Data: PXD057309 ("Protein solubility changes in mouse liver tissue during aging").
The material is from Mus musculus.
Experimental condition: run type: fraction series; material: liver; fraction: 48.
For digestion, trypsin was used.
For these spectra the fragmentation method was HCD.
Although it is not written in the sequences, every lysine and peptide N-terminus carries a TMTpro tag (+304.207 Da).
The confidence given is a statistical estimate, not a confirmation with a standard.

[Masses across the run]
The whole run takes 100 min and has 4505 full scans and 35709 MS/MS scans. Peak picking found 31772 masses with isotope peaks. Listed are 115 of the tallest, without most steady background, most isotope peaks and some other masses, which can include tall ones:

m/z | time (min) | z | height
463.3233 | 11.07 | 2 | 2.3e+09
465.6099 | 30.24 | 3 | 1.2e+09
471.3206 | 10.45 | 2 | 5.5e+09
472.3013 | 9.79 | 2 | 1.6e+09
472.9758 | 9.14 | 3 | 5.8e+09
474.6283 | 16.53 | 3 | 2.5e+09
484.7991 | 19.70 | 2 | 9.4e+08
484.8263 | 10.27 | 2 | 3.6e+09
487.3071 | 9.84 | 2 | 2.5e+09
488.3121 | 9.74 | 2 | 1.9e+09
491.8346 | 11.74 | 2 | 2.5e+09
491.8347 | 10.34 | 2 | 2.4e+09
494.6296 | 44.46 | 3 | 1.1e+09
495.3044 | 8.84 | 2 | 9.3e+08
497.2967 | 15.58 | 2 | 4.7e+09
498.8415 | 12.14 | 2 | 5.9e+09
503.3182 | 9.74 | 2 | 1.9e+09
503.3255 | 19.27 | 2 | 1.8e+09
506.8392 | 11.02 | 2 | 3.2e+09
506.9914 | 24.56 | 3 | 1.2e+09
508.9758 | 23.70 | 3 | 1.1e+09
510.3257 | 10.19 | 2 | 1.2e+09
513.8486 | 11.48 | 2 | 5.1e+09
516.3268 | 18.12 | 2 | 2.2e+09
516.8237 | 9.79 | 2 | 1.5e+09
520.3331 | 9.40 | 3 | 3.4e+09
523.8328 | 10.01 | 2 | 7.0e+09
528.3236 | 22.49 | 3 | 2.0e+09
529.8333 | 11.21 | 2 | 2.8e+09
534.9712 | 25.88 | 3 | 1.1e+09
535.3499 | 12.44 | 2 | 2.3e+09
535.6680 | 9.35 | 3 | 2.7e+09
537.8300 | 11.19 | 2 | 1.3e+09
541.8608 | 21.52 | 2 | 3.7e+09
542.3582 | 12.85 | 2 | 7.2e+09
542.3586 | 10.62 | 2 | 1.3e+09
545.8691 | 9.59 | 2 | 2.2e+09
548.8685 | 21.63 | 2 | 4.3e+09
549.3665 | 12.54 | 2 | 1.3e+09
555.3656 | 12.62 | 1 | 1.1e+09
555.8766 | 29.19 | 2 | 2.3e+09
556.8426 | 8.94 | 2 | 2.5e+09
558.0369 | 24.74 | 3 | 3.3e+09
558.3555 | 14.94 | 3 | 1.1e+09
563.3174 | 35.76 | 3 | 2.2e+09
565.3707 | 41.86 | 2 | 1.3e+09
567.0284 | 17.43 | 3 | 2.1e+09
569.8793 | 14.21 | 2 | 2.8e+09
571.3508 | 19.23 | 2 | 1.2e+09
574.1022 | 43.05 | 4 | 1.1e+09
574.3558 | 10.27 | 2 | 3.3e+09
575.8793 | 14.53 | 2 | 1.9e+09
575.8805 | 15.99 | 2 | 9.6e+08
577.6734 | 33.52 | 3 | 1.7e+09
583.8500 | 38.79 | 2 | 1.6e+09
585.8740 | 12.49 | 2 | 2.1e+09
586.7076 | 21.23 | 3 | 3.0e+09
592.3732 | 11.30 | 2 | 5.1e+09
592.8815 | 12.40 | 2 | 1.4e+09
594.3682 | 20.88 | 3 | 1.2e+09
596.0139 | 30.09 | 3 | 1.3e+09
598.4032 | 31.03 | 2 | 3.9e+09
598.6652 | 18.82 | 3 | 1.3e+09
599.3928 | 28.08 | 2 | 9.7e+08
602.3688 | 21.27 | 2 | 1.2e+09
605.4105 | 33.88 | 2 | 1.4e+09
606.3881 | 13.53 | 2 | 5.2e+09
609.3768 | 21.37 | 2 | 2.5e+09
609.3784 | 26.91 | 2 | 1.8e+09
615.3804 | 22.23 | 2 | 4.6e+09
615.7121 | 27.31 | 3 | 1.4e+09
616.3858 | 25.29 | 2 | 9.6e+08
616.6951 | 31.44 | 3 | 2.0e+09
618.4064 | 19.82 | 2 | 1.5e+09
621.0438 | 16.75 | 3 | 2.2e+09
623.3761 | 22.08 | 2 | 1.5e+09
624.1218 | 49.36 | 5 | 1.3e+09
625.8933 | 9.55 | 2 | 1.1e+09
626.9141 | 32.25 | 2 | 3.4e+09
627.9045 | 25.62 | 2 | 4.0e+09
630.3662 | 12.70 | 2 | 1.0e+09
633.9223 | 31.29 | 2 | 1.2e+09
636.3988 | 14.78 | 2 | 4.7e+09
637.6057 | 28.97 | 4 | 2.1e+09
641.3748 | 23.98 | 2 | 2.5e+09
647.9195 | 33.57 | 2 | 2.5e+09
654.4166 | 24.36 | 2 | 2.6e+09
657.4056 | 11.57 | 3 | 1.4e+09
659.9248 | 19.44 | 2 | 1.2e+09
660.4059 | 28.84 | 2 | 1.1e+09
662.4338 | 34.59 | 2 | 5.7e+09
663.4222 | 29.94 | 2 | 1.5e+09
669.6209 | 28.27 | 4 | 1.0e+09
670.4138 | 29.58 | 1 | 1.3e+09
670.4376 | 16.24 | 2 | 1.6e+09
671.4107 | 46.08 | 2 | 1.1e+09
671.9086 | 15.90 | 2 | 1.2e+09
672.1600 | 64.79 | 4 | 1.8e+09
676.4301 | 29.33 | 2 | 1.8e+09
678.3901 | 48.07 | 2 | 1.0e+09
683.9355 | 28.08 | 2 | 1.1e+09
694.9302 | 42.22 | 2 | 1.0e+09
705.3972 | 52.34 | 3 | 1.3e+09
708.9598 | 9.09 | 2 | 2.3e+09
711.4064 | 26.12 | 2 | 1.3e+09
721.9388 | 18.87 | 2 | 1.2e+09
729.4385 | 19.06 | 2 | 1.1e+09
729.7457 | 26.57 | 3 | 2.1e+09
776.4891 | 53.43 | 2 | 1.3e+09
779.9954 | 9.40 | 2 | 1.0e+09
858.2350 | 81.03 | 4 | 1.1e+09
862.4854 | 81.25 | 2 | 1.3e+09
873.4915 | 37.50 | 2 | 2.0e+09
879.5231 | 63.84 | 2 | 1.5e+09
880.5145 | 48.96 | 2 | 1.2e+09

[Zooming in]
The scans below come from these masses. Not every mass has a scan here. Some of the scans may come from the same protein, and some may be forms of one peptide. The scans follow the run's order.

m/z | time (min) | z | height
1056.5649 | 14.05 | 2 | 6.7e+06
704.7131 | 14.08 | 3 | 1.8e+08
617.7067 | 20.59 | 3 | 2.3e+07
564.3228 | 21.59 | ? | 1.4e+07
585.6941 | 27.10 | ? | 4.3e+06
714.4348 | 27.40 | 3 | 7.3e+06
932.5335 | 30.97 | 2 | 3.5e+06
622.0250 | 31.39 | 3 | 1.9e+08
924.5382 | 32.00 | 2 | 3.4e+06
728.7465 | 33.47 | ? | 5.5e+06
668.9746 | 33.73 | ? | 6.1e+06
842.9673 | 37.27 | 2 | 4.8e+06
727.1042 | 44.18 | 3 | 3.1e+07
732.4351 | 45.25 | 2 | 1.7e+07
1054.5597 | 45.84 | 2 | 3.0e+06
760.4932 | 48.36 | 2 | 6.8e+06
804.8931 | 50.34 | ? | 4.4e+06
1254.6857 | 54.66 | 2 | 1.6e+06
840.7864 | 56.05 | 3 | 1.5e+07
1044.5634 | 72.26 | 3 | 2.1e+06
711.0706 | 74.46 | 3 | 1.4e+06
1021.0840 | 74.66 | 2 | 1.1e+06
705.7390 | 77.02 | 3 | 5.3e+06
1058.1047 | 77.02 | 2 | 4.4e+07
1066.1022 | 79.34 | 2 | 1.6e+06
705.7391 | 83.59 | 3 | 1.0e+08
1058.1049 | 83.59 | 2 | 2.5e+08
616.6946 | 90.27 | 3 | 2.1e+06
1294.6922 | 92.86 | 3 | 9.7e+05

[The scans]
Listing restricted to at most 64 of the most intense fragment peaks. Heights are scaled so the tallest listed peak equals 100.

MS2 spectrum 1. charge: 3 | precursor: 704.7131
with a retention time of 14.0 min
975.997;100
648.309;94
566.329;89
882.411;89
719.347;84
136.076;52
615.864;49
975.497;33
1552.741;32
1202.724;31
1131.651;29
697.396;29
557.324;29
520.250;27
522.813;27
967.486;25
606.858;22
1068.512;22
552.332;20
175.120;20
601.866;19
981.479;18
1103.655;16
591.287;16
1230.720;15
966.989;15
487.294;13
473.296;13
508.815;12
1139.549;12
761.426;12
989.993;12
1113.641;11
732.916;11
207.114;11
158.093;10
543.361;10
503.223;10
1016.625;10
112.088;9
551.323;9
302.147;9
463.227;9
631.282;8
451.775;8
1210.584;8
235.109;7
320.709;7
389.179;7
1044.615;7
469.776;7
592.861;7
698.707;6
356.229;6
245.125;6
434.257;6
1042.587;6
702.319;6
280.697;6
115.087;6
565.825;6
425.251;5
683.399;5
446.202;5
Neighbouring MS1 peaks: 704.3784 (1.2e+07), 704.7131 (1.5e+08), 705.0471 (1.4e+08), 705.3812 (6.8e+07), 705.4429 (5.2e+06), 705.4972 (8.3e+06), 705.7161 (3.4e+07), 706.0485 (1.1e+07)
Peak annotations:
- 648.309: y8+
- 566.329: b9++
- 882.411: y10+
- 719.347: y9+
- 136.076: Y immonium
- 615.864: b10++
- 1552.741: y18+
- 1202.724: a10+
- 1131.651: b9+
- 697.396: b11++
- 557.324: b9-H2O++
- 520.250: y6+
- 522.813: b8++
- 606.858: b10-H2O++
- 1068.512: y12+
- 175.120: y1+
- 981.479: y11+
- 1103.655: a9+
- 591.287: y7+
- 1230.720: b10+
- 487.294: b7++
- 1139.549: y13+
- 761.426: b13++
- 1113.641: b9-H2O+
- 732.916: b12++
- 207.114: YA-CO internal
- 158.093: y1-NH3+
- 543.361: b2-NH3+
- 503.223: y6-NH3+
- 1016.625: a8+
- 112.088: R-NH3 immonium
- 302.147: y3-NH3+
- 463.227: y5+
- 631.282: y8-NH3+
- 451.775: b6++
- 1210.584: y14+
- 235.109: YA internal
- 320.709: b3-NH3++
- 389.179: y4-NH3+
- 1044.615: b8+
- 698.707: precursor-H2O+++
- 356.229: b4-NH3++
- 245.125: y2-NH3+
- 702.319: y9-NH3+
- 280.697: b2++
- 446.202: y5-NH3+
Candidate peptides:
- VRPASSAASVYAGAGGSGSR (99%)

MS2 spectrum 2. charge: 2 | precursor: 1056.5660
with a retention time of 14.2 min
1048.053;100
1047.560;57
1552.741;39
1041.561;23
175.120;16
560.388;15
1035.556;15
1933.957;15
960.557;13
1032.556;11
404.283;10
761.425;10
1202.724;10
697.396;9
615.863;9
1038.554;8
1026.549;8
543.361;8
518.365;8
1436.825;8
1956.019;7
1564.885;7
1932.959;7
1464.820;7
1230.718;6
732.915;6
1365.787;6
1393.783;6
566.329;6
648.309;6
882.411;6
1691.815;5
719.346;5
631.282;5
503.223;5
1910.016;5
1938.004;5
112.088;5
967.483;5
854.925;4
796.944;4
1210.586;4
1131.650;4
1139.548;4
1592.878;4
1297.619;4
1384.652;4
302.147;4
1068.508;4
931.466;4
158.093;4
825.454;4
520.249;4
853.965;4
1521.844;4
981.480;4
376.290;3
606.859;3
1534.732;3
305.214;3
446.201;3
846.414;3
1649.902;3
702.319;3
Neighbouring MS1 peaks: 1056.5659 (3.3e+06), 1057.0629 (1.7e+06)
The same neutral mass as scan 1, in a different charge state and at about the same time. Recurring here: that scan's y8+, y9+, y10+, y11+, y12+, y13+, y14+ and y18+.
Peak annotations:
- 1048.053: precursor-NH3++
- 1047.560: precursor-H2O++
- 1552.741: y18+
- 175.120: y1+
- 560.388: b2+
- 404.283: b1+
- 761.425: b13++
- 1202.724: a10+
- 697.396: b11++
- 615.863: b10++
- 543.361: b2-NH3+
- 1436.825: a12+
- 1564.885: a14+
- 1464.820: b12+
- 1230.718: b10+
- 732.915: b12++
- 1365.787: a11+
- 1393.783: b11+
- 648.309: y8+
- 882.411: y10+
- 1691.815: y19-NH3+
- 719.346: y9+
- 631.282: y8-NH3+
- 503.223: y6-NH3+
- 1910.016: a19+
- 1938.004: b19+
- 112.088: R-NH3 immonium
- 854.925: y19++
- 796.944: b14++
- 1210.586: y14+
- 1131.650: b9+
- 1139.548: y13+
- 1592.878: b14+
- 1297.619: y15+
- 1384.652: y16+
- 302.147: y3-NH3+
- 1068.508: y12+
- 158.093: y1-NH3+
- 825.454: b15++
- 520.249: y6+
- 853.965: b16++
- 1521.844: b13+
- 981.480: y11+
- 376.290: a1+
- 606.859: b10-H2O++
- 1534.732: y18-H2O+
- 305.214: whole tag
- 446.201: y5-NH3+
- 846.414: y19-NH3++
- 1649.902: b15+
- 702.319: y9-NH3+
Candidate peptides:
- VRPASSAASVYAGAGGSGSR (99%)

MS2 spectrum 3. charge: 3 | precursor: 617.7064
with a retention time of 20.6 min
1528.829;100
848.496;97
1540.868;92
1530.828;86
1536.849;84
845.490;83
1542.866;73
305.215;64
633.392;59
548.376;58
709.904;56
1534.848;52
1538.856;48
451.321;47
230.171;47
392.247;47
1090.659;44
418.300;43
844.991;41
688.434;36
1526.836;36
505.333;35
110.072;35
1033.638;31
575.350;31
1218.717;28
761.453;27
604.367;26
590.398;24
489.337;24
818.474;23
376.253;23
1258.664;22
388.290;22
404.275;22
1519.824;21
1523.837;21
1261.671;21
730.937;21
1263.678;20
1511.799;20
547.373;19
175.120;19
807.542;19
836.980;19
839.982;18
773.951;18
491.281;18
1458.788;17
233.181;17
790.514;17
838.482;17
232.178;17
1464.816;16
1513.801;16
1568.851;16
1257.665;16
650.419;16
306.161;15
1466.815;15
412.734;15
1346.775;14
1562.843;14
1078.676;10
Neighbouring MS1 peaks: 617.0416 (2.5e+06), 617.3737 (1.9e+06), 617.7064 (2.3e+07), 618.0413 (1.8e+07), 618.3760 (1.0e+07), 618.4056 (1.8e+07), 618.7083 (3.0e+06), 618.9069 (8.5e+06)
Peak annotations:
- 305.215: whole tag
- 633.392: b3+
- 451.321: y1+
- 392.247: b1+
- 1090.659: y7+
- 505.333: b2+
- 1033.638: y6+
- 1218.717: y8+
- 761.453: b4+
- 590.398: y2-NH3+
- 818.474: b5+
- 404.275: y4++
- 807.542: y4+
- 790.514: y4-NH3+
- 1346.775: y9+
Candidate peptides:
- SLQQGPESLRK (99%)

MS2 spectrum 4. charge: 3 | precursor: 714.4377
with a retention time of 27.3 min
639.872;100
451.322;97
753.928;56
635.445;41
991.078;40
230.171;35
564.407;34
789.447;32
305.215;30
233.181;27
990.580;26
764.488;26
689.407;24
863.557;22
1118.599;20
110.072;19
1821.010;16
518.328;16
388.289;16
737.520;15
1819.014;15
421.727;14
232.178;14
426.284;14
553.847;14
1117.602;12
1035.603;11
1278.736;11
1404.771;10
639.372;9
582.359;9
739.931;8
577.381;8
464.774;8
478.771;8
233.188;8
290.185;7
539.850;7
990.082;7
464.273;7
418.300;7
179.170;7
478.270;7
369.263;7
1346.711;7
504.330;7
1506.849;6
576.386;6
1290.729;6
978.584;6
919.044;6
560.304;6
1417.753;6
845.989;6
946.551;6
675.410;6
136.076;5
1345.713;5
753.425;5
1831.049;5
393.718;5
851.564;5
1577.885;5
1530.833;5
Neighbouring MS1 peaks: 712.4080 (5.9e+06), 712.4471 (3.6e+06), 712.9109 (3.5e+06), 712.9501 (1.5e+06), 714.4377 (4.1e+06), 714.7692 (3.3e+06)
Peak annotations:
- 639.872: b8++
- 451.322: y1+
- 753.928: b10++
- 635.445: y3+
- 564.407: y2+
- 789.447: b11++
- 305.215: whole tag
- 764.488: y4+
- 689.407: b9++
- 863.557: y5+
- 518.328: b5++
- 737.520: b1+
- 426.284: b3++
- 553.847: b6++
- 1035.603: y7+
- 1278.736: b8+
- 1404.771: y12+
- 582.359: b7++
- 369.263: b1++
- 1506.849: b10+
- 1290.729: y10+
- 978.584: y6+
- 845.989: b12++
- 851.564: b3+
- 1577.885: b11+
Candidate peptides:
- KGGPSAGDVEAIK (99%)

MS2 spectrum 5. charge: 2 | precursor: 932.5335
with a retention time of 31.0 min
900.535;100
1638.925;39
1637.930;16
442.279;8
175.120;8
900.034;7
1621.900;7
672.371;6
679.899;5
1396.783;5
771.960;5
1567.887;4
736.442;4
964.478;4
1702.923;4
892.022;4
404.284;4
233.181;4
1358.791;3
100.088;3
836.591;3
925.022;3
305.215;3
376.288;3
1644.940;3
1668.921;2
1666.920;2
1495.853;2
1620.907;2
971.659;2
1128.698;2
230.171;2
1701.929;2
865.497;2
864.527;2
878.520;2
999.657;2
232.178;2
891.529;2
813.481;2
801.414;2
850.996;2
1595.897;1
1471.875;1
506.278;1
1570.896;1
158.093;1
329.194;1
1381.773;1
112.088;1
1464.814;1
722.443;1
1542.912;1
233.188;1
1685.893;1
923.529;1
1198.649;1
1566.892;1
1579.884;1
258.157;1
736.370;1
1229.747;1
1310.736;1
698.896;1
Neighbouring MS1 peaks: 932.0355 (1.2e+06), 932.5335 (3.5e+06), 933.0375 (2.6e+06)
Peak annotations:
- 900.535: precursor-CH4SO++
- 442.279: y4-CH4SO+
- 175.120: y1+
- 672.371: y6-CH4SO+
- 679.899: b6++
- 1396.783: y9-CH4SO+
- 771.960: b8++
- 736.442: b7++
- 964.478: y8-CH4SO+
- 404.284: b1+
- 1358.791: b6+
- 836.591: b2+
- 305.215: whole tag
- 376.288: a1+
- 971.659: a3+
- 1128.698: b4+
- 999.657: b3+
- 801.414: y7-CH4SO+
- 1471.875: b7+
- 506.278: y4+
- 158.093: y1-NH3+
- 329.194: y3-CH4SO+
- 112.088: R-NH3 immonium
- 1542.912: b8+
- 923.529: precursor-H2O++
- 258.157: y2-CH4SO+
- 736.370: y6+
- 1229.747: b5+
Candidate peptides:
- VKYETELAM(ox)R (99%)

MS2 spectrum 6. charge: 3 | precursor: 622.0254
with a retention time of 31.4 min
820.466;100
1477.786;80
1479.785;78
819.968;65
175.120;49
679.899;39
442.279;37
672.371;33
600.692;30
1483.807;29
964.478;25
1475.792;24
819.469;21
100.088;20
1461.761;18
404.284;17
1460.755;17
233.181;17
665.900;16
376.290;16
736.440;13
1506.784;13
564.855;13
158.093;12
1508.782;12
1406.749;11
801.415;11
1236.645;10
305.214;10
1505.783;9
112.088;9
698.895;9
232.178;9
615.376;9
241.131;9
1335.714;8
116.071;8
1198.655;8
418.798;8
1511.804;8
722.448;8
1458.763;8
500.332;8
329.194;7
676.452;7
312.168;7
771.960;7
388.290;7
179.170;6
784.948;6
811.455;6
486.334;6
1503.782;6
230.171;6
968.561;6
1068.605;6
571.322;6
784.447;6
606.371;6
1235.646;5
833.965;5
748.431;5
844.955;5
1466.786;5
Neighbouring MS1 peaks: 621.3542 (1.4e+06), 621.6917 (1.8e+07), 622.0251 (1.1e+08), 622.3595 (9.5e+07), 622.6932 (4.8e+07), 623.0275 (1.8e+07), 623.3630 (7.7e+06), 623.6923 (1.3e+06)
Same neutral mass as scan 5, in a different charge state and at about the same time. Shared peaks include scan 5's b1+, b6++, b7++, b8++ and y1+.
Peak annotations:
- 175.120: y1+
- 679.899: b6++
- 442.279: y4-CH4SO+
- 672.371: y6-CH4SO+
- 600.692: precursor-CH4SO+++
- 964.478: y8-CH4SO+
- 404.284: b1+
- 376.290: a1+
- 736.440: b7++
- 564.855: b4++
- 158.093: y1-NH3+
- 801.415: y7-CH4SO+
- 305.214: whole tag
- 112.088: R-NH3 immonium
- 615.376: b5++
- 418.798: b2++
- 500.332: b3++
- 329.194: y3-CH4SO+
- 771.960: b8++
- 571.322: y5-CH4SO+
- 606.371: b5-H2O++
Candidate peptides:
- VKYETELAM(ox)R (99%)

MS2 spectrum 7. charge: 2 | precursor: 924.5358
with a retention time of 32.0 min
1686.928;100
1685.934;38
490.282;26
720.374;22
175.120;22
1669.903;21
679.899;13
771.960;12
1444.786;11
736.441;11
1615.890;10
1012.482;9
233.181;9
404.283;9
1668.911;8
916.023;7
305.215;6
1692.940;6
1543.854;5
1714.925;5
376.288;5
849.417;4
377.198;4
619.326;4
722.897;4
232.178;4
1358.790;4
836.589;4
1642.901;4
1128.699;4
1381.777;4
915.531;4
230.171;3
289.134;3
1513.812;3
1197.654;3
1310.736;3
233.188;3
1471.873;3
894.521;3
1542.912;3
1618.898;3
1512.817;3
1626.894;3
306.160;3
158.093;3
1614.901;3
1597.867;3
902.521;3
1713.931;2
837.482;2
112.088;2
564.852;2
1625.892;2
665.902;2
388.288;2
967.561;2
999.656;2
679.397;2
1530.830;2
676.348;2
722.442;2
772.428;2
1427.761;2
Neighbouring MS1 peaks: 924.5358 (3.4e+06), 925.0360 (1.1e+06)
Relative to scan 5, the neutral mass is about 16.00 Da lighter. Shared peaks include that scan's b4+, b6+, b6++, b7+, b7++, b8+, b8++ and y1+. Shifted by that mass: scan 5's y4+ to 490.282, y6+ to 720.374.
Peak annotations:
- 490.282: y4+
- 720.374: y6+
- 175.120: y1+
- 679.899: b6++
- 771.960: b8++
- 1444.786: y9+
- 736.441: b7++
- 1012.482: y8+
- 404.283: b1+
- 916.023: precursor-NH3++
- 305.215: whole tag
- 376.288: a1+
- 849.417: y7+
- 377.198: y3+
- 619.326: y5+
- 722.897: y9++
- 1358.790: b6+
- 836.589: b2+
- 1128.699: b4+
- 915.531: precursor-H2O++
- 289.134: y2-NH3+
- 1471.873: b7+
- 1542.912: b8+
- 306.160: y2+
- 158.093: y1-NH3+
- 837.482: b9++
- 112.088: R-NH3 immonium
- 999.656: b3+
- 1427.761: y9-NH3+
Candidate peptides:
- VKYETELAMR (99%)

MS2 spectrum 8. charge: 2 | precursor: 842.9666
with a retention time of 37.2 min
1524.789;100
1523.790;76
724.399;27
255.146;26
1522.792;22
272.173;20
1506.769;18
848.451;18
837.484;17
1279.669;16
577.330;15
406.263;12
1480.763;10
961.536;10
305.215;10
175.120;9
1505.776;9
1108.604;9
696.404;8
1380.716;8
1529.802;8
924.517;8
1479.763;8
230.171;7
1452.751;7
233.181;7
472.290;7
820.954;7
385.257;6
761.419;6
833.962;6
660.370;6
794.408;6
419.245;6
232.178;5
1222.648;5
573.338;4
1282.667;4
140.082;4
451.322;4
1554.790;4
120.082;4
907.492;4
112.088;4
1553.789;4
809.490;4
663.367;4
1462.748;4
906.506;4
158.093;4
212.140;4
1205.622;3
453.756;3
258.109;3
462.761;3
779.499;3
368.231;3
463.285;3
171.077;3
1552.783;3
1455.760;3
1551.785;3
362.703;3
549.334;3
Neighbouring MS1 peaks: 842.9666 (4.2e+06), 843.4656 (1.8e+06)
Peak annotations:
- 724.399: b4+
- 255.146: y2-NH3+
- 272.173: y2+
- 848.451: y8+
- 837.484: b5+
- 1279.669: y12+
- 577.330: b3+
- 406.263: b1+
- 961.536: y9+
- 305.215: whole tag
- 175.120: y1+
- 1108.604: y10+
- 696.404: a4+
- 924.517: b6+
- 472.290: y4+
- 385.257: y3+
- 761.419: y7+
- 833.962: precursor-H2O++
- 660.370: y6+
- 1222.648: y11+
- 573.338: y5+
- 1282.667: b10-H2O+
- 120.082: F immonium
- 907.492: b6-NH3+
- 112.088: R-NH3 immonium
- 809.490: a5+
- 906.506: b6-H2O+
- 158.093: y1-NH3+
- 1205.622: y11-NH3+
- 368.231: y3-NH3+
- 463.285: b2+
- 549.334: a3+
Candidate peptides:
- TGNFISTSTSLPR (99%)

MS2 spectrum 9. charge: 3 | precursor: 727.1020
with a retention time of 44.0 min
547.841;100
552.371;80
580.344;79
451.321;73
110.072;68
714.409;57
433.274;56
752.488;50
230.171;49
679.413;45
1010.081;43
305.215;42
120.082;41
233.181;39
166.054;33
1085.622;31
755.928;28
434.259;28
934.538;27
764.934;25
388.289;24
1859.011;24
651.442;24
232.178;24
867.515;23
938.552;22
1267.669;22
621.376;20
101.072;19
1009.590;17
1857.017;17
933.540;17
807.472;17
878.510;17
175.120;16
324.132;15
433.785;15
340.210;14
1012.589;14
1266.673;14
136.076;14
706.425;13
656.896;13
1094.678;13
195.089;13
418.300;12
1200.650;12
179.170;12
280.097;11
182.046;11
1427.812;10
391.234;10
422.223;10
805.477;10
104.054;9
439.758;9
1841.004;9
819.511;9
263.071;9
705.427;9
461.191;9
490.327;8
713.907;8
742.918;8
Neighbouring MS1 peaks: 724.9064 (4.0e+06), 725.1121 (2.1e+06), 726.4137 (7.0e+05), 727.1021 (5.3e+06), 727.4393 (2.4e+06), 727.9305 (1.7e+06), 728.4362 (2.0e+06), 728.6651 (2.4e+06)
Peak annotations:
- 547.841: b4++
- 552.371: y2+
- 451.321: y1+
- 714.409: b7++
- 752.488: y4+
- 305.215: whole tag
- 120.082: F immonium
- 1085.622: y7+
- 755.928: b8-H2O++
- 434.259: b1+
- 764.934: b8++
- 651.442: y3+
- 867.515: y5+
- 938.552: y6+
- 621.376: b5++
- 433.785: b2++
- 656.896: b6++
- 1094.678: b4+
- 1200.650: y8+
- 1427.812: b7+
- 490.327: b3++
Candidate peptides:
- EKIDFADTVTK (99%)

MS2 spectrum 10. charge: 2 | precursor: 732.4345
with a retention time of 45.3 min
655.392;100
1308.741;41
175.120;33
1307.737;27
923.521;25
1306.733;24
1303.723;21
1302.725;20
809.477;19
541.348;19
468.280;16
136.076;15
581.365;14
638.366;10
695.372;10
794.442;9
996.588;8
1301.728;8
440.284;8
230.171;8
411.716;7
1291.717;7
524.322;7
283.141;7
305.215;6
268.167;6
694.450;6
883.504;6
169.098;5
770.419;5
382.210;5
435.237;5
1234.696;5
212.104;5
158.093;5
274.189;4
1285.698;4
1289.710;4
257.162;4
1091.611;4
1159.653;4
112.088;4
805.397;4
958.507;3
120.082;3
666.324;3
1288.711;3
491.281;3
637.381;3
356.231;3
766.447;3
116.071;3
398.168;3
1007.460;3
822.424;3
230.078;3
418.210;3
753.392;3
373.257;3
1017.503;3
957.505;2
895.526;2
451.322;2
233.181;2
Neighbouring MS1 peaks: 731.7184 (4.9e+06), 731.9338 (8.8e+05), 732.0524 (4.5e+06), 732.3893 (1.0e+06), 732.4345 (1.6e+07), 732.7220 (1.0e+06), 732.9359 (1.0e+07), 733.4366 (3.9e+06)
Peak annotations:
- 655.392: y6+
- 175.120: y1+
- 923.521: b5+
- 809.477: b4+
- 541.348: y5+
- 468.280: b1+
- 136.076: Y immonium
- 581.365: b2+
- 638.366: y6-NH3+
- 996.588: y9+
- 440.284: a1+
- 524.322: y5-NH3+
- 283.141: NPA internal
- 305.215: whole tag
- 268.167: PAV internal
- 694.450: b3+
- 883.504: y8+
- 169.098: PA internal
- 770.419: y7+
- 382.210: NPAV internal
- 212.104: NP internal
- 158.093: y1-NH3+
- 274.189: y2+
- 257.162: y2-NH3+
- 1091.611: b7+
- 112.088: R-NH3 immonium
- 356.231: y3-NH3+
- 398.168: DNPA internal
- 230.078: DN internal
- 753.392: y7-NH3+
- 373.257: y3+
- 895.526: a5+
Candidate peptides:
- YLLDNPAVVR (99%)
Probably mixed in: GEFGVYLVSDGSSRPYR/3 at m/z 731.72, with y3+ 435.237, b2+ 491.281, b4+ 695.372, b5+ 794.442, y7+ 822.424, b6+ 957.505

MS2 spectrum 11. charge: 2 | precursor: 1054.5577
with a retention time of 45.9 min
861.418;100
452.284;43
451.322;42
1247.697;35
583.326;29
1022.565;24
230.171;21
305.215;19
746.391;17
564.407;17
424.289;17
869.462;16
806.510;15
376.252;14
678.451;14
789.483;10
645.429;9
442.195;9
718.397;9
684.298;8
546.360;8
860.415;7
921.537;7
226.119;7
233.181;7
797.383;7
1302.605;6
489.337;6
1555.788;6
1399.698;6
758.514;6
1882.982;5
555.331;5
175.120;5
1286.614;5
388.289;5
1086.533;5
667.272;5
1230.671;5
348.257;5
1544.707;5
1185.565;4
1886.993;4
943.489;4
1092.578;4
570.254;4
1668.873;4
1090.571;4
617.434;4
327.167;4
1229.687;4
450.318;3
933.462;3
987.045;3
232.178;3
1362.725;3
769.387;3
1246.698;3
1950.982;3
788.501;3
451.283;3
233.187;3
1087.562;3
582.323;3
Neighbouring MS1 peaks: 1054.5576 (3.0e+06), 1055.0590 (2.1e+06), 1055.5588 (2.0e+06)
Peak annotations:
- 861.418: b4+
- 452.284: b1+
- 451.322: y1+
- 1247.697: y8+
- 583.326: b2+
- 305.215: whole tag
- 746.391: b3+
- 564.407: y2+
- 424.289: a1+
- 806.510: y4+
- 678.451: y3+
- 789.483: y4-NH3+
- 442.195: DPQT internal
- 718.397: a3+
- 684.298: PQTDQN internal
- 921.537: y5+
- 226.119: PQ internal
- 1302.605: b8+
- 555.331: a2+
- 1086.533: b6+
- 1230.671: y8-NH3+
- 1544.707: b10+
- 570.254: PQTDQ internal
- 327.167: PQT internal
- 1229.687: y8-H2O+
- 1362.725: y9+
- 788.501: y4-H2O+
Candidate peptides:
- FMYDPQTDQNIK (99%)

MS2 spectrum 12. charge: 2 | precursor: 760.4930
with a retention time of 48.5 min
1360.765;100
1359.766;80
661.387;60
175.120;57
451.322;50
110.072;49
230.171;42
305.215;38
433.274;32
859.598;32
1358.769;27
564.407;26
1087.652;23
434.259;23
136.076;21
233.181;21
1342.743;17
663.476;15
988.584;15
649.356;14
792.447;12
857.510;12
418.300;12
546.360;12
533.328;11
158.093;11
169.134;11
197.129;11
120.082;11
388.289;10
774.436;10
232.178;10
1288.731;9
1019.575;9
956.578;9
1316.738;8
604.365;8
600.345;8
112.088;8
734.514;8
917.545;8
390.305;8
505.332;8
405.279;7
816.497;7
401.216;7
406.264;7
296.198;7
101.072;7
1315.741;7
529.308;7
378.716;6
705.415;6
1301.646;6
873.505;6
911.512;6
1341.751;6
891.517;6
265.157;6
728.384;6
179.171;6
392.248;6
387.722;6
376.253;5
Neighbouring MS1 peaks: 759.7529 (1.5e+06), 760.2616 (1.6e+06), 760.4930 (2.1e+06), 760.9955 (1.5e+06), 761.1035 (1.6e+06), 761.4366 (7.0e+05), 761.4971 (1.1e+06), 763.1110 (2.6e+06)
Peak annotations:
- 661.387: b3+
- 451.322: y1+
- 305.215: whole tag
- 433.274: b1+
- 859.598: y5+
- 564.407: y2+
- 663.476: y3+
- 857.510: b5+
- 546.360: b2+
- 956.578: b6+
- 405.279: a1+
- 296.198: PVV internal
- 101.072: Q immonium
Candidate peptides:
- QIDPVVLK (99%)

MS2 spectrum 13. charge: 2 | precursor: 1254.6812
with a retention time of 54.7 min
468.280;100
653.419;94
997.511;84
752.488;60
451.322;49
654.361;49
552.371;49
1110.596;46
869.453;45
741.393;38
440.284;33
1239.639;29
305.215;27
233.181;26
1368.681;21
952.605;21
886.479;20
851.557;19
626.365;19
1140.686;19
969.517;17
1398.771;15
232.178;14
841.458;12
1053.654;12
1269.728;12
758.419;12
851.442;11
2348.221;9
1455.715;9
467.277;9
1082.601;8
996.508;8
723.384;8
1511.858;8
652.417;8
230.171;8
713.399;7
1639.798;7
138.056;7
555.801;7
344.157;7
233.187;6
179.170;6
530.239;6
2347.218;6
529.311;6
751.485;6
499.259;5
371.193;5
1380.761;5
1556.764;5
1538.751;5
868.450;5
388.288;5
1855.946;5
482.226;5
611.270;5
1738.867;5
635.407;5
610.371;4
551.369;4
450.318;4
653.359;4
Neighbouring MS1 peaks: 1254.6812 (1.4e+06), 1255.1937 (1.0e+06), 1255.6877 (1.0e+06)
Peak annotations:
- 468.280: b1+
- 653.419: y3+
- 997.511: b5+
- 752.488: y4+
- 451.322: y1+
- 654.361: b2+
- 552.371: y2+
- 1110.596: b6+
- 869.453: b4+
- 741.393: b3+
- 440.284: a1+
- 1239.639: b7+
- 305.215: whole tag
- 1368.681: b8+
- 952.605: y6+
- 851.557: y5+
- 626.365: a2+
- 1140.686: y8+
- 969.517: a5+
- 1398.771: y10+
- 841.458: a4+
- 1053.654: y7+
- 1269.728: y9+
- 851.442: b4-H2O+
- 1455.715: b9+
- 1082.601: a6+
- 723.384: b3-H2O+
- 1511.858: y11+
- 713.399: a3+
- 1639.798: b11-H2O+
- 344.157: SQQ internal
- 530.239: WSQQ internal
- 371.193: QIE internal
- 1380.761: y10-H2O+
- 1556.764: b10+
- 1538.751: b10-H2O+
- 1855.946: b13+
- 1738.867: b12-H2O+
- 635.407: y3-H2O+
Candidate peptides:
- YWSQQIEESTTVVTTK (99%)

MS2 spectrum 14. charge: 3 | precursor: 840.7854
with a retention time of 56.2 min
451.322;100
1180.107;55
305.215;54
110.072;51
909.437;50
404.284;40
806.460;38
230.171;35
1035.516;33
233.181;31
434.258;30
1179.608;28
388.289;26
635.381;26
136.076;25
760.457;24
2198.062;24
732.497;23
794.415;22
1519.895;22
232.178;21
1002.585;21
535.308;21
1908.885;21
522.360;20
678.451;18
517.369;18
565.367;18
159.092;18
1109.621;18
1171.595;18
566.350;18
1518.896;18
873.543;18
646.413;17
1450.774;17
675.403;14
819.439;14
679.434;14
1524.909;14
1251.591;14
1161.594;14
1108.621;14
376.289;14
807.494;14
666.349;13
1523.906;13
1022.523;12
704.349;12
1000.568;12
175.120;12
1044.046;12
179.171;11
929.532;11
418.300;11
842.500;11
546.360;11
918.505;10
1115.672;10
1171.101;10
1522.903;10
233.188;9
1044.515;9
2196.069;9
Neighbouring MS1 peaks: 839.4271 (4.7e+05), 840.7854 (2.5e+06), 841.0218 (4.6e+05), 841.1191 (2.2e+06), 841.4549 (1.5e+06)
Peak annotations:
- 451.322: y1+
- 305.215: whole tag
- 909.437: b5+
- 806.460: y11++
- 1035.516: b15++
- 434.258: b1+
- 635.381: y8++
- 136.076: Y immonium
- 794.415: b4+
- 535.308: b2+
- 566.350: y2+
- 679.434: y3+
- 1251.591: b8+
- 666.349: b3+
- 1022.523: b6+
- 704.349: b9++
- 1000.568: y6+
- 1044.046: y15++
- 929.532: y5+
- 842.500: y4+
Candidate peptides:
- ETMQDLNDRLASYLDK (99%)

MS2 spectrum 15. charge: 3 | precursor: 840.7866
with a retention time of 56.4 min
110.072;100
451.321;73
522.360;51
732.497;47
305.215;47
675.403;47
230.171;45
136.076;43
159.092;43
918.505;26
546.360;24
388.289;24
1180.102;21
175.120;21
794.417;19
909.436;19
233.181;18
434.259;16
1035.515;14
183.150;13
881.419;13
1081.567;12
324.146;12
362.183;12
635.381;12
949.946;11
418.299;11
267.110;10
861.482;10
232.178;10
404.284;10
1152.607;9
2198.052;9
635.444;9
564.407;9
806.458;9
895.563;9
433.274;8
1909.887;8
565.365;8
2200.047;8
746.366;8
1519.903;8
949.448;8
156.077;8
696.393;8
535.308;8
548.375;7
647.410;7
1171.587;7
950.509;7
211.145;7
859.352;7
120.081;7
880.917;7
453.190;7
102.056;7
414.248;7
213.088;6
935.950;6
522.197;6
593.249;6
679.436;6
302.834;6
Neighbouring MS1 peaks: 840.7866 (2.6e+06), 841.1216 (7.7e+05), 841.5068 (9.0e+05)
The same precursor as scan 14 and at about the same time. Recurring here: that scan's b1+, b2+, b5+, b15++, y1+, y3+, y8++ and y11++.
Peak annotations:
- 451.321: y1+
- 305.215: whole tag
- 136.076: Y immonium
- 909.436: b5+
- 434.259: b1+
- 1035.515: b15++
- 635.381: y8++
- 806.458: y11++
- 535.308: b2+
- 102.056: E immonium
- 679.436: y3+
Candidate peptides:
- ETMQDLNDRLASYLDK (90%)

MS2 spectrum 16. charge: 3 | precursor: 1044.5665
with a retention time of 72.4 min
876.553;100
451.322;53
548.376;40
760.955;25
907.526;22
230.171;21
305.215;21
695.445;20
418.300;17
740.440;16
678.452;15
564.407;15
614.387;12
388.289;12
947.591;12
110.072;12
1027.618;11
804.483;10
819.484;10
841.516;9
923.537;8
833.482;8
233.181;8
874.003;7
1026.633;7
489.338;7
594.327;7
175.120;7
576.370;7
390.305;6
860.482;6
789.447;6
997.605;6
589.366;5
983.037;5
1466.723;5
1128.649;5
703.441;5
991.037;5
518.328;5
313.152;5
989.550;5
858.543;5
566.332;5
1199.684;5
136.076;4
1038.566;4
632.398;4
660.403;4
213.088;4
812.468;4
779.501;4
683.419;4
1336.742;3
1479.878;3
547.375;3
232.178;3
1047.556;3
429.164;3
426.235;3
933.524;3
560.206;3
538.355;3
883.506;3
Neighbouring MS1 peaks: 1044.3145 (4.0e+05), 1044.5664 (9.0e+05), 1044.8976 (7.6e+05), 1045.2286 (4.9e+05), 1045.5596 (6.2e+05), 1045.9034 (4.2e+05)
Peak annotations:
- 451.322: y1+
- 548.376: y2+
- 907.526: y5+
- 305.215: whole tag
- 695.445: y3+
- 418.300: b1+
- 740.440: b8++
- 804.483: b5+
- 833.482: b9++
- 489.338: b2+
- 576.370: b3+
- 390.305: a1+
- 983.037: b12++
- 1466.723: y10+
- 1038.566: y6+
- 683.419: b7++
- 1479.878: b8+
- 1047.556: b13++
- 429.164: PSDE internal
- 933.524: b6+
- 560.206: PSDEM internal
Candidate peptides:
- LASIDEKNWPSDEMPDFPK (99%)

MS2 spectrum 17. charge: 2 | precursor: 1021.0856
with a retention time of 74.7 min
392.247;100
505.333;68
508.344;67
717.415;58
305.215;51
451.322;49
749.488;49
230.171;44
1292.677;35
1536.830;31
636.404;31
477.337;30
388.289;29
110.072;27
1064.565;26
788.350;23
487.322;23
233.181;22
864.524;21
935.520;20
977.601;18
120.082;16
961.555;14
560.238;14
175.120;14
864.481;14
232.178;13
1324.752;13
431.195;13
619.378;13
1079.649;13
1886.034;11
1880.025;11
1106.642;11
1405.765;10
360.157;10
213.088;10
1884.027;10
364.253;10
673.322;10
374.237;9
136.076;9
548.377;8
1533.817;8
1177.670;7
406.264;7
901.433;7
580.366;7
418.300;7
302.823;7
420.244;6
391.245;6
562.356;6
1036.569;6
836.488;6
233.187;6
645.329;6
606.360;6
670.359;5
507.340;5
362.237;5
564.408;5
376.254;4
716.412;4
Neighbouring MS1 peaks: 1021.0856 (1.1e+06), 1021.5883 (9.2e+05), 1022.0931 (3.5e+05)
Peak annotations:
- 392.247: b1+
- 505.333: b2+
- 508.344: y2+
- 717.415: b4+
- 305.215: whole tag
- 451.322: y1+
- 749.488: y4+
- 1292.677: b9+
- 1536.830: y11+
- 636.404: y3+
- 477.337: a2+
- 1064.565: b7+
- 487.322: b2-H2O+
- 935.520: b6+
- 977.601: y6+
- 120.082: F immonium
- 560.238: PDFAE internal
- 864.481: b5+
- 1324.752: y9+
- 431.195: PDFA internal
- 619.378: y3-NH3+
- 1106.642: y7+
- 1405.765: b10+
- 360.157: PDF internal
- 213.088: PD internal
- 364.253: a1+
- 673.322: PDFAEL internal
- 1533.817: b11+
- 1036.569: a7+
- 836.488: a5+
Candidate peptides:
- SLPDFAELDLQGK (99%)

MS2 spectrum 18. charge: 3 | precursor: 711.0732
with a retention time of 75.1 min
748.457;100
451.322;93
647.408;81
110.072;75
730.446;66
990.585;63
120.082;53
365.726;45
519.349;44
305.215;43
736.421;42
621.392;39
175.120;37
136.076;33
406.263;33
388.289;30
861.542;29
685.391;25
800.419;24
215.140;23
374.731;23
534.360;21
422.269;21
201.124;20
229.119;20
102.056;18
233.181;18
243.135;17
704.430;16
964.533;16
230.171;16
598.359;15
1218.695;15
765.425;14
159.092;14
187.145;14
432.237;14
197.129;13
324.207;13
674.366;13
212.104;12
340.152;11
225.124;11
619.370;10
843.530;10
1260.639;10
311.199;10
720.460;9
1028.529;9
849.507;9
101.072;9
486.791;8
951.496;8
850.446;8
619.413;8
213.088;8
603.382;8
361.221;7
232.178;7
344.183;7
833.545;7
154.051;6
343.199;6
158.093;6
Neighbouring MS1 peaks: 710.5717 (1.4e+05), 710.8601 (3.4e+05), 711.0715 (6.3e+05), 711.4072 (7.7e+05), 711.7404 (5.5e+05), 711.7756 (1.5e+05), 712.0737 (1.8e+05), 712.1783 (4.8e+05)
Peak annotations:
- 748.457: b4+
- 451.322: y1+
- 647.408: b3+
- 730.446: b4-H2O+
- 990.585: b6+
- 519.349: b2+
- 305.215: whole tag
- 736.421: y4-CH4SO+
- 621.392: y3-CH4SO+
- 406.263: b1+
- 861.542: b5+
- 685.391: y3+
- 800.419: y4+
- 215.140: TL internal
- 534.360: y2-CH4SO+
- 201.124: ID-CO internal
- 229.119: ID internal
- 102.056: E immonium
- 243.135: LE internal
- 964.533: y6-CH4SO+
- 598.359: y2+
- 1218.695: b8+
- 187.145: TL-CO internal
- 197.129: TL-H2O internal
- 225.124: LE-H2O internal
- 843.530: b5-H2O+
- 311.199: y3-CH4SO++
- 720.460: a4+
- 1028.529: y6+
- 849.507: y5-CH4SO+
- 101.072: Q immonium
- 619.413: a3+
- 344.183: TLE internal
- 833.545: a5+
- 343.199: y3++
Candidate peptides:
- TLQTLEIDLDSM(ox)K (99%)

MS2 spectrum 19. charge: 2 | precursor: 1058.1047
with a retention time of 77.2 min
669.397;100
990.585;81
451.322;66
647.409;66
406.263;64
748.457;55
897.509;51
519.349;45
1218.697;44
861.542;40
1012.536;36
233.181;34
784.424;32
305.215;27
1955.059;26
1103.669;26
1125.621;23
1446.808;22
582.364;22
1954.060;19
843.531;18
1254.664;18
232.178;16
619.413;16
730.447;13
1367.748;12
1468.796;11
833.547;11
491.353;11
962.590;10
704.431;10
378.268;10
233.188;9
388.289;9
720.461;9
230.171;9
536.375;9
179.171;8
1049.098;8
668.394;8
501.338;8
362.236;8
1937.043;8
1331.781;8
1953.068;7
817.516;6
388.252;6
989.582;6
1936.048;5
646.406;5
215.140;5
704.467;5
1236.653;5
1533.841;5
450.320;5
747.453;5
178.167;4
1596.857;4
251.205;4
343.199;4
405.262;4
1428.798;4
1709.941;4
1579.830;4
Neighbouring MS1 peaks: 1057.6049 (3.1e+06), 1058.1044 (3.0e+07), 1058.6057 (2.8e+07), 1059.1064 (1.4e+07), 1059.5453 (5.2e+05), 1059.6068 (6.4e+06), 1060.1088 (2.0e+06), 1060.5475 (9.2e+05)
Against scan 18, this peptide measures about 16.00 Da lighter. The peaks in common include scan 18's b1+, b2+, b3+, b4+, b5+, b6+, b8+ and y1+. Shifted by that mass: scan 18's y2+ to 582.364, y3+ to 669.397, y4+ to 784.424, y6+ to 1012.536.
Peak annotations:
- 669.397: y3+
- 990.585: b6+
- 451.322: y1+
- 647.409: b3+
- 406.263: b1+
- 748.457: b4+
- 897.509: y5+
- 519.349: b2+
- 1218.697: b8+
- 861.542: b5+
- 1012.536: y6+
- 784.424: y4+
- 305.215: whole tag
- 1103.669: b7+
- 1125.621: y7+
- 1446.808: b10+
- 582.364: y2+
- 843.531: b5-H2O+
- 1254.664: y8+
- 619.413: a3+
- 730.447: b4-H2O+
- 1367.748: y9+
- 1468.796: y10+
- 833.547: a5+
- 491.353: a2+
- 962.590: a6+
- 378.268: a1+
- 720.461: a4+
- 1049.098: precursor-H2O++
- 501.338: b2-H2O+
- 1331.781: b9+
- 215.140: TL internal
- 1236.653: y8-H2O+
- 1533.841: b11+
- 1596.857: y11+
- 343.199: LQT internal
- 1428.798: b10-H2O+
- 1709.941: y12+
- 1579.830: y11-NH3+
Candidate peptides:
- TLQTLEIDLDSMK (99%)

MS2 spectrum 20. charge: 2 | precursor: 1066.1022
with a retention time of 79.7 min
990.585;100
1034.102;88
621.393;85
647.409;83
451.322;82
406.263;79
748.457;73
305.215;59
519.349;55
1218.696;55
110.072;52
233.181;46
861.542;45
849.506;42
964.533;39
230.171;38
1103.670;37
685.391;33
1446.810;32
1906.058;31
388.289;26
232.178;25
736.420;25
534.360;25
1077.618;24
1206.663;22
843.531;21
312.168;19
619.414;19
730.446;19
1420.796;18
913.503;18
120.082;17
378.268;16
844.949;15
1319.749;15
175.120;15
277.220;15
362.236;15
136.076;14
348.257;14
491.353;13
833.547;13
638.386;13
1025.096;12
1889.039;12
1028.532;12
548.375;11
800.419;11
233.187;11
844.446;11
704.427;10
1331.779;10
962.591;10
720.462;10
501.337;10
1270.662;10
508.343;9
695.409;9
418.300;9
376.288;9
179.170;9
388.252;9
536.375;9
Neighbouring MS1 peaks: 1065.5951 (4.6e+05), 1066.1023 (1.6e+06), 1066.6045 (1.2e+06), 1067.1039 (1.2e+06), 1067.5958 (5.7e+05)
The same neutral mass as scan 18, in a different charge state, but 5 min later. Shared peaks include that scan's b4+, b5+, b6+, b8+, y1+, y3+, y4+ and y6+.
Peak annotations:
- 990.585: b6+
- 1034.102: precursor-CH4SO++
- 621.393: y3-CH4SO+
- 647.409: b3+
- 451.322: y1+
- 406.263: b1+
- 748.457: b4+
- 305.215: whole tag
- 519.349: b2+
- 1218.696: b8+
- 861.542: b5+
- 849.506: y5-CH4SO+
- 964.533: y6-CH4SO+
- 1103.670: b7+
- 685.391: y3+
- 1446.810: b10+
- 736.420: y4-CH4SO+
- 534.360: y2-CH4SO+
- 1077.618: y7-CH4SO+
- 1206.663: y8-CH4SO+
- 843.531: b5-H2O+
- 619.414: a3+
- 730.446: b4-H2O+
- 1420.796: y10-CH4SO+
- 913.503: y5+
- 378.268: a1+
- 1319.749: y9-CH4SO+
- 491.353: a2+
- 833.547: a5+
- 1028.532: y6+
- 800.419: y4+
- 1331.779: b9+
- 962.591: a6+
- 720.462: a4+
- 501.337: b2-H2O+
- 1270.662: y8+
Candidate peptides:
- TLQTLEIDLDSM(ox)K (99%)

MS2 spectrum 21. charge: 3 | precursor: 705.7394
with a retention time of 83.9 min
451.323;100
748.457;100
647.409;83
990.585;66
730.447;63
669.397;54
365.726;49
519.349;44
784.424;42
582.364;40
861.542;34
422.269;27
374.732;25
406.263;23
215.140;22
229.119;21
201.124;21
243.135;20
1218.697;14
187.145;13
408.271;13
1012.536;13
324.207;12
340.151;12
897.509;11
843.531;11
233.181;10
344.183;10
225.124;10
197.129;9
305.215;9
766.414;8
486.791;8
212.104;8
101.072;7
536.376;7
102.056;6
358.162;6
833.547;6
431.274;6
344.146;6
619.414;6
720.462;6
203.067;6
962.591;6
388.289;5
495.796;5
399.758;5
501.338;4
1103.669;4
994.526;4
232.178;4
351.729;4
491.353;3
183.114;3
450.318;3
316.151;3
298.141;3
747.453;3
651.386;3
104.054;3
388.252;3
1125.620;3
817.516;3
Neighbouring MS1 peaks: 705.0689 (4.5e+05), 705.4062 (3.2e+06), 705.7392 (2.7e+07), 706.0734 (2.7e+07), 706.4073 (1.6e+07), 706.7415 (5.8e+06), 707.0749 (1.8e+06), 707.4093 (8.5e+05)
Same neutral mass as scan 19, in a different charge state, but 7 min later. The peaks in common include scan 19's b8+, y1+, y2+, y3+, y4+, y5+, y6+ and y7+.
Peak annotations:
- 451.323: y1+
- 748.457: b4+
- 647.409: b3+
- 990.585: b6+
- 730.447: b4-H2O+
- 669.397: y3+
- 519.349: b2+
- 784.424: y4+
- 582.364: y2+
- 861.542: b5+
- 406.263: b1+
- 215.140: TL internal
- 229.119: ID internal
- 201.124: ID-CO internal
- 243.135: LE internal
- 1218.697: b8+
- 187.145: TL-CO internal
- 1012.536: y6+
- 340.151: EID-H2O internal
- 897.509: y5+
- 843.531: b5-H2O+
- 344.183: TLE internal
- 225.124: LE-H2O internal
- 197.129: TL-H2O internal
- 305.215: whole tag
- 766.414: y4-H2O+
- 101.072: Q immonium
- 102.056: E immonium
- 358.162: EID internal
- 833.547: a5+
- 344.146: DLD internal
- 619.414: a3+
- 720.462: a4+
- 203.067: DS internal
- 962.591: a6+
- 501.338: b2-H2O+
- 1103.669: b7+
- 994.526: y6-H2O+
- 491.353: a2+
- 316.151: LDS internal
- 298.141: LDS-H2O internal
- 651.386: y3-H2O+
- 104.054: M immonium
- 1125.620: y7+
Candidate peptides:
- TLQTLEIDLDSMK (99%)

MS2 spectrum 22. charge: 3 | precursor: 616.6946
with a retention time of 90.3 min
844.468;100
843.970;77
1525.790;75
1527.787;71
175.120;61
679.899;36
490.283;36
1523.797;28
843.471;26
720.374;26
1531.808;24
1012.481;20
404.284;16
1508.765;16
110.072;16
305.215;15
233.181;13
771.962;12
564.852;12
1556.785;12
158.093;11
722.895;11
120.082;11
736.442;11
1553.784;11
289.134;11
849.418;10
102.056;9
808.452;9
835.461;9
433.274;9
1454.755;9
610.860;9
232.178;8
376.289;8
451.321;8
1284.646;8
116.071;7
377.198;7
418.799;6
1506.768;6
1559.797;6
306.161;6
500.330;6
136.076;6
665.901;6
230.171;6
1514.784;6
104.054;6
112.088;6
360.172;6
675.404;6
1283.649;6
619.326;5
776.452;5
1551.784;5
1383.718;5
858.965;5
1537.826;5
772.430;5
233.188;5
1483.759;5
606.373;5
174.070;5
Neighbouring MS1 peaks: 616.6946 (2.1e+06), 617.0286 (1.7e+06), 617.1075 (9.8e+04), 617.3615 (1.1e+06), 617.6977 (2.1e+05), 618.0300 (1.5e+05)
The same neutral mass as scan 7, in a different charge state, but 58 min later. The peaks in common include scan 7's y2+, y3+, y4+, y5+, y6+, y7+, y8+ and y9++.
Peak annotations:
- 175.120: y1+
- 679.899: b6++
- 490.283: y4+
- 720.374: y6+
- 1012.481: y8+
- 404.284: b1+
- 305.215: whole tag
- 771.962: b8++
- 564.852: b4++
- 158.093: y1-NH3+
- 722.895: y9++
- 736.442: b7++
- 289.134: y2-NH3+
- 849.418: y7+
- 102.056: E immonium
- 376.289: a1+
- 377.198: y3+
- 418.799: b2++
- 306.161: y2+
- 500.330: b3++
- 136.076: Y immonium
- 104.054: M immonium
- 112.088: R-NH3 immonium
- 360.172: y3-NH3+
- 619.326: y5+
- 606.373: b5-H2O++
Candidate peptides:
- VKYETELAMR (99%)

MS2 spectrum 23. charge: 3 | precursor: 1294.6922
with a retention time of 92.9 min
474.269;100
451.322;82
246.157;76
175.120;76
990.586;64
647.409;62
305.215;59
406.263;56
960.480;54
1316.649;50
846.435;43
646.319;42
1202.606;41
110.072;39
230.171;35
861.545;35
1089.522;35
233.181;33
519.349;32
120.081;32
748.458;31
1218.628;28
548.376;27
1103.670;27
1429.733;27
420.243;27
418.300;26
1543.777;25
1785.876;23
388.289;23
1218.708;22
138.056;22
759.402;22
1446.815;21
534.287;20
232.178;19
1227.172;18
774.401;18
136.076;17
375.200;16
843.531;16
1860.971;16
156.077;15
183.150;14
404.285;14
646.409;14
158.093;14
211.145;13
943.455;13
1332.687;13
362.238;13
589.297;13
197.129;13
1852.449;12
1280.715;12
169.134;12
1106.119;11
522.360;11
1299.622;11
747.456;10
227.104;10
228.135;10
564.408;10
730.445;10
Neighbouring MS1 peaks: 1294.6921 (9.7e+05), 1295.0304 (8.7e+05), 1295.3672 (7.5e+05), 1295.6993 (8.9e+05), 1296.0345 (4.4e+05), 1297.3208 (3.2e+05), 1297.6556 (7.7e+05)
Relative to scan 21, the neutral mass is about 1766.86 Da heavier. Shared peaks include scan 21's b1+, b2+, b3+, b4+, b5+, b6+ and b7+.
Peak annotations:
- 474.269: y4+
- 246.157: y2+
- 175.120: y1+
- 990.586: b6+
- 647.409: b3+
- 305.215: whole tag
- 406.263: b1+
- 960.480: y9+
- 1316.649: y12+
- 846.435: y8+
- 646.319: y6+
- 1202.606: y11+
- 861.545: b5+
- 1089.522: y10+
- 519.349: b2+
- 748.458: b4+
- 1218.628: y19++
- 1103.670: b7+
- 1429.733: y13+
- 1543.777: y14+
- 1785.876: y16+
- 759.402: y7+
- 1446.815: b10+
- 1227.172: b16++
- 375.200: y3+
- 843.531: b5-H2O+
- 158.093: y1-NH3+
- 943.455: y9-NH3+
- 1332.687: y21++
- 589.297: y5+
- 1106.119: b14++
- 1299.622: y12-NH3+
- 228.135: NI internal
- 730.445: b4-H2O+
Candidate peptides:
- TLQTLEIDLDSMKNQNINLENSLGDVEAR (99%)

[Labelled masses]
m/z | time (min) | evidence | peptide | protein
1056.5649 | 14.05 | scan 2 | VRPASSAASVYAGAGGSGSR | Krt18 (or a close relative)
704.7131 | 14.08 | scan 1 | VRPASSAASVYAGAGGSGSR | Krt18 (or a close relative)
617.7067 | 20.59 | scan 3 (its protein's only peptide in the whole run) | SLQQGPESLRK | Triobp (rests on one peptide)
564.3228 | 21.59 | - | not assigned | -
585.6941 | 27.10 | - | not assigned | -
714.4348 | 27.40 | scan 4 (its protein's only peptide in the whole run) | KGGPSAGDVEAIK | Snrpa1 (rests on one peptide)
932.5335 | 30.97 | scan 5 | VKYETELAM(ox)R | Krt18 (or a close relative)
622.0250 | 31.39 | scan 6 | VKYETELAM(ox)R | Krt18 (or a close relative)
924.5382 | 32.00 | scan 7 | VKYETELAMR | Krt18 (or a close relative)
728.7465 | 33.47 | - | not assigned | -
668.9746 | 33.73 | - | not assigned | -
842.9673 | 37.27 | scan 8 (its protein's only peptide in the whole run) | TGNFISTSTSLPR | Utp18 (rests on one peptide)
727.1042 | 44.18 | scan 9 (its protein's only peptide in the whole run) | EKIDFADTVTK | Myo1e (rests on one peptide)
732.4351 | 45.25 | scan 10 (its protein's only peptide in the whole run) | YLLDNPAVVR | Etfbkmt (rests on one peptide)
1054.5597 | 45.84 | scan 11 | FMYDPQTDQNIK | Usp7
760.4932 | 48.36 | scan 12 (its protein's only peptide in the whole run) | QIDPVVLK | Commd3 (rests on one peptide)
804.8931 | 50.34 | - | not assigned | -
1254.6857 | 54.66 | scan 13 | YWSQQIEESTTVVTTK | Krt18 (or a close relative)
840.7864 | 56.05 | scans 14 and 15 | ETMQDLNDRLASYLDK | Krt18 (or a close relative)
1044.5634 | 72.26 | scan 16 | LASIDEKNWPSDEMPDFPK | Arhgap1
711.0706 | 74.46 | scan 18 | TLQTLEIDLDSM(ox)K | Krt18 (or a close relative)
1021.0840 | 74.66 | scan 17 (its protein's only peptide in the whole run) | SLPDFAELDLQGK | Rfx1 (rests on one peptide)
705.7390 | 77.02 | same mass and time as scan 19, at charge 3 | TLQTLEIDLDSMK | Krt18 (or a close relative)
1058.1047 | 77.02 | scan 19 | TLQTLEIDLDSMK | Krt18 (or a close relative)
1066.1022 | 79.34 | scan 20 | TLQTLEIDLDSM(ox)K | Krt18 (or a close relative)
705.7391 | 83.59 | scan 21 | TLQTLEIDLDSMK | Krt18 (or a close relative)
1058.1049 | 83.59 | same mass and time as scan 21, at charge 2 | TLQTLEIDLDSMK | Krt18 (or a close relative)
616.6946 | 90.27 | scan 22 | VKYETELAMR | Krt18 (or a close relative)
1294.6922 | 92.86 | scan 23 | TLQTLEIDLDSMKNQNINLENSLGDVEAR | Krt18 (or a close relative)

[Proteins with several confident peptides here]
- Scans 1, 2, 5, 6, 7, 13, 14, 15, 18, 19, 20, 21, 22 and 23: 6 peptides of Keratin, type I cytoskeletal 18 (Krt18, P05784). These scans cover residues 27-46, 74-89, 159-168, 263-278 and 295-323 of its 423 residues.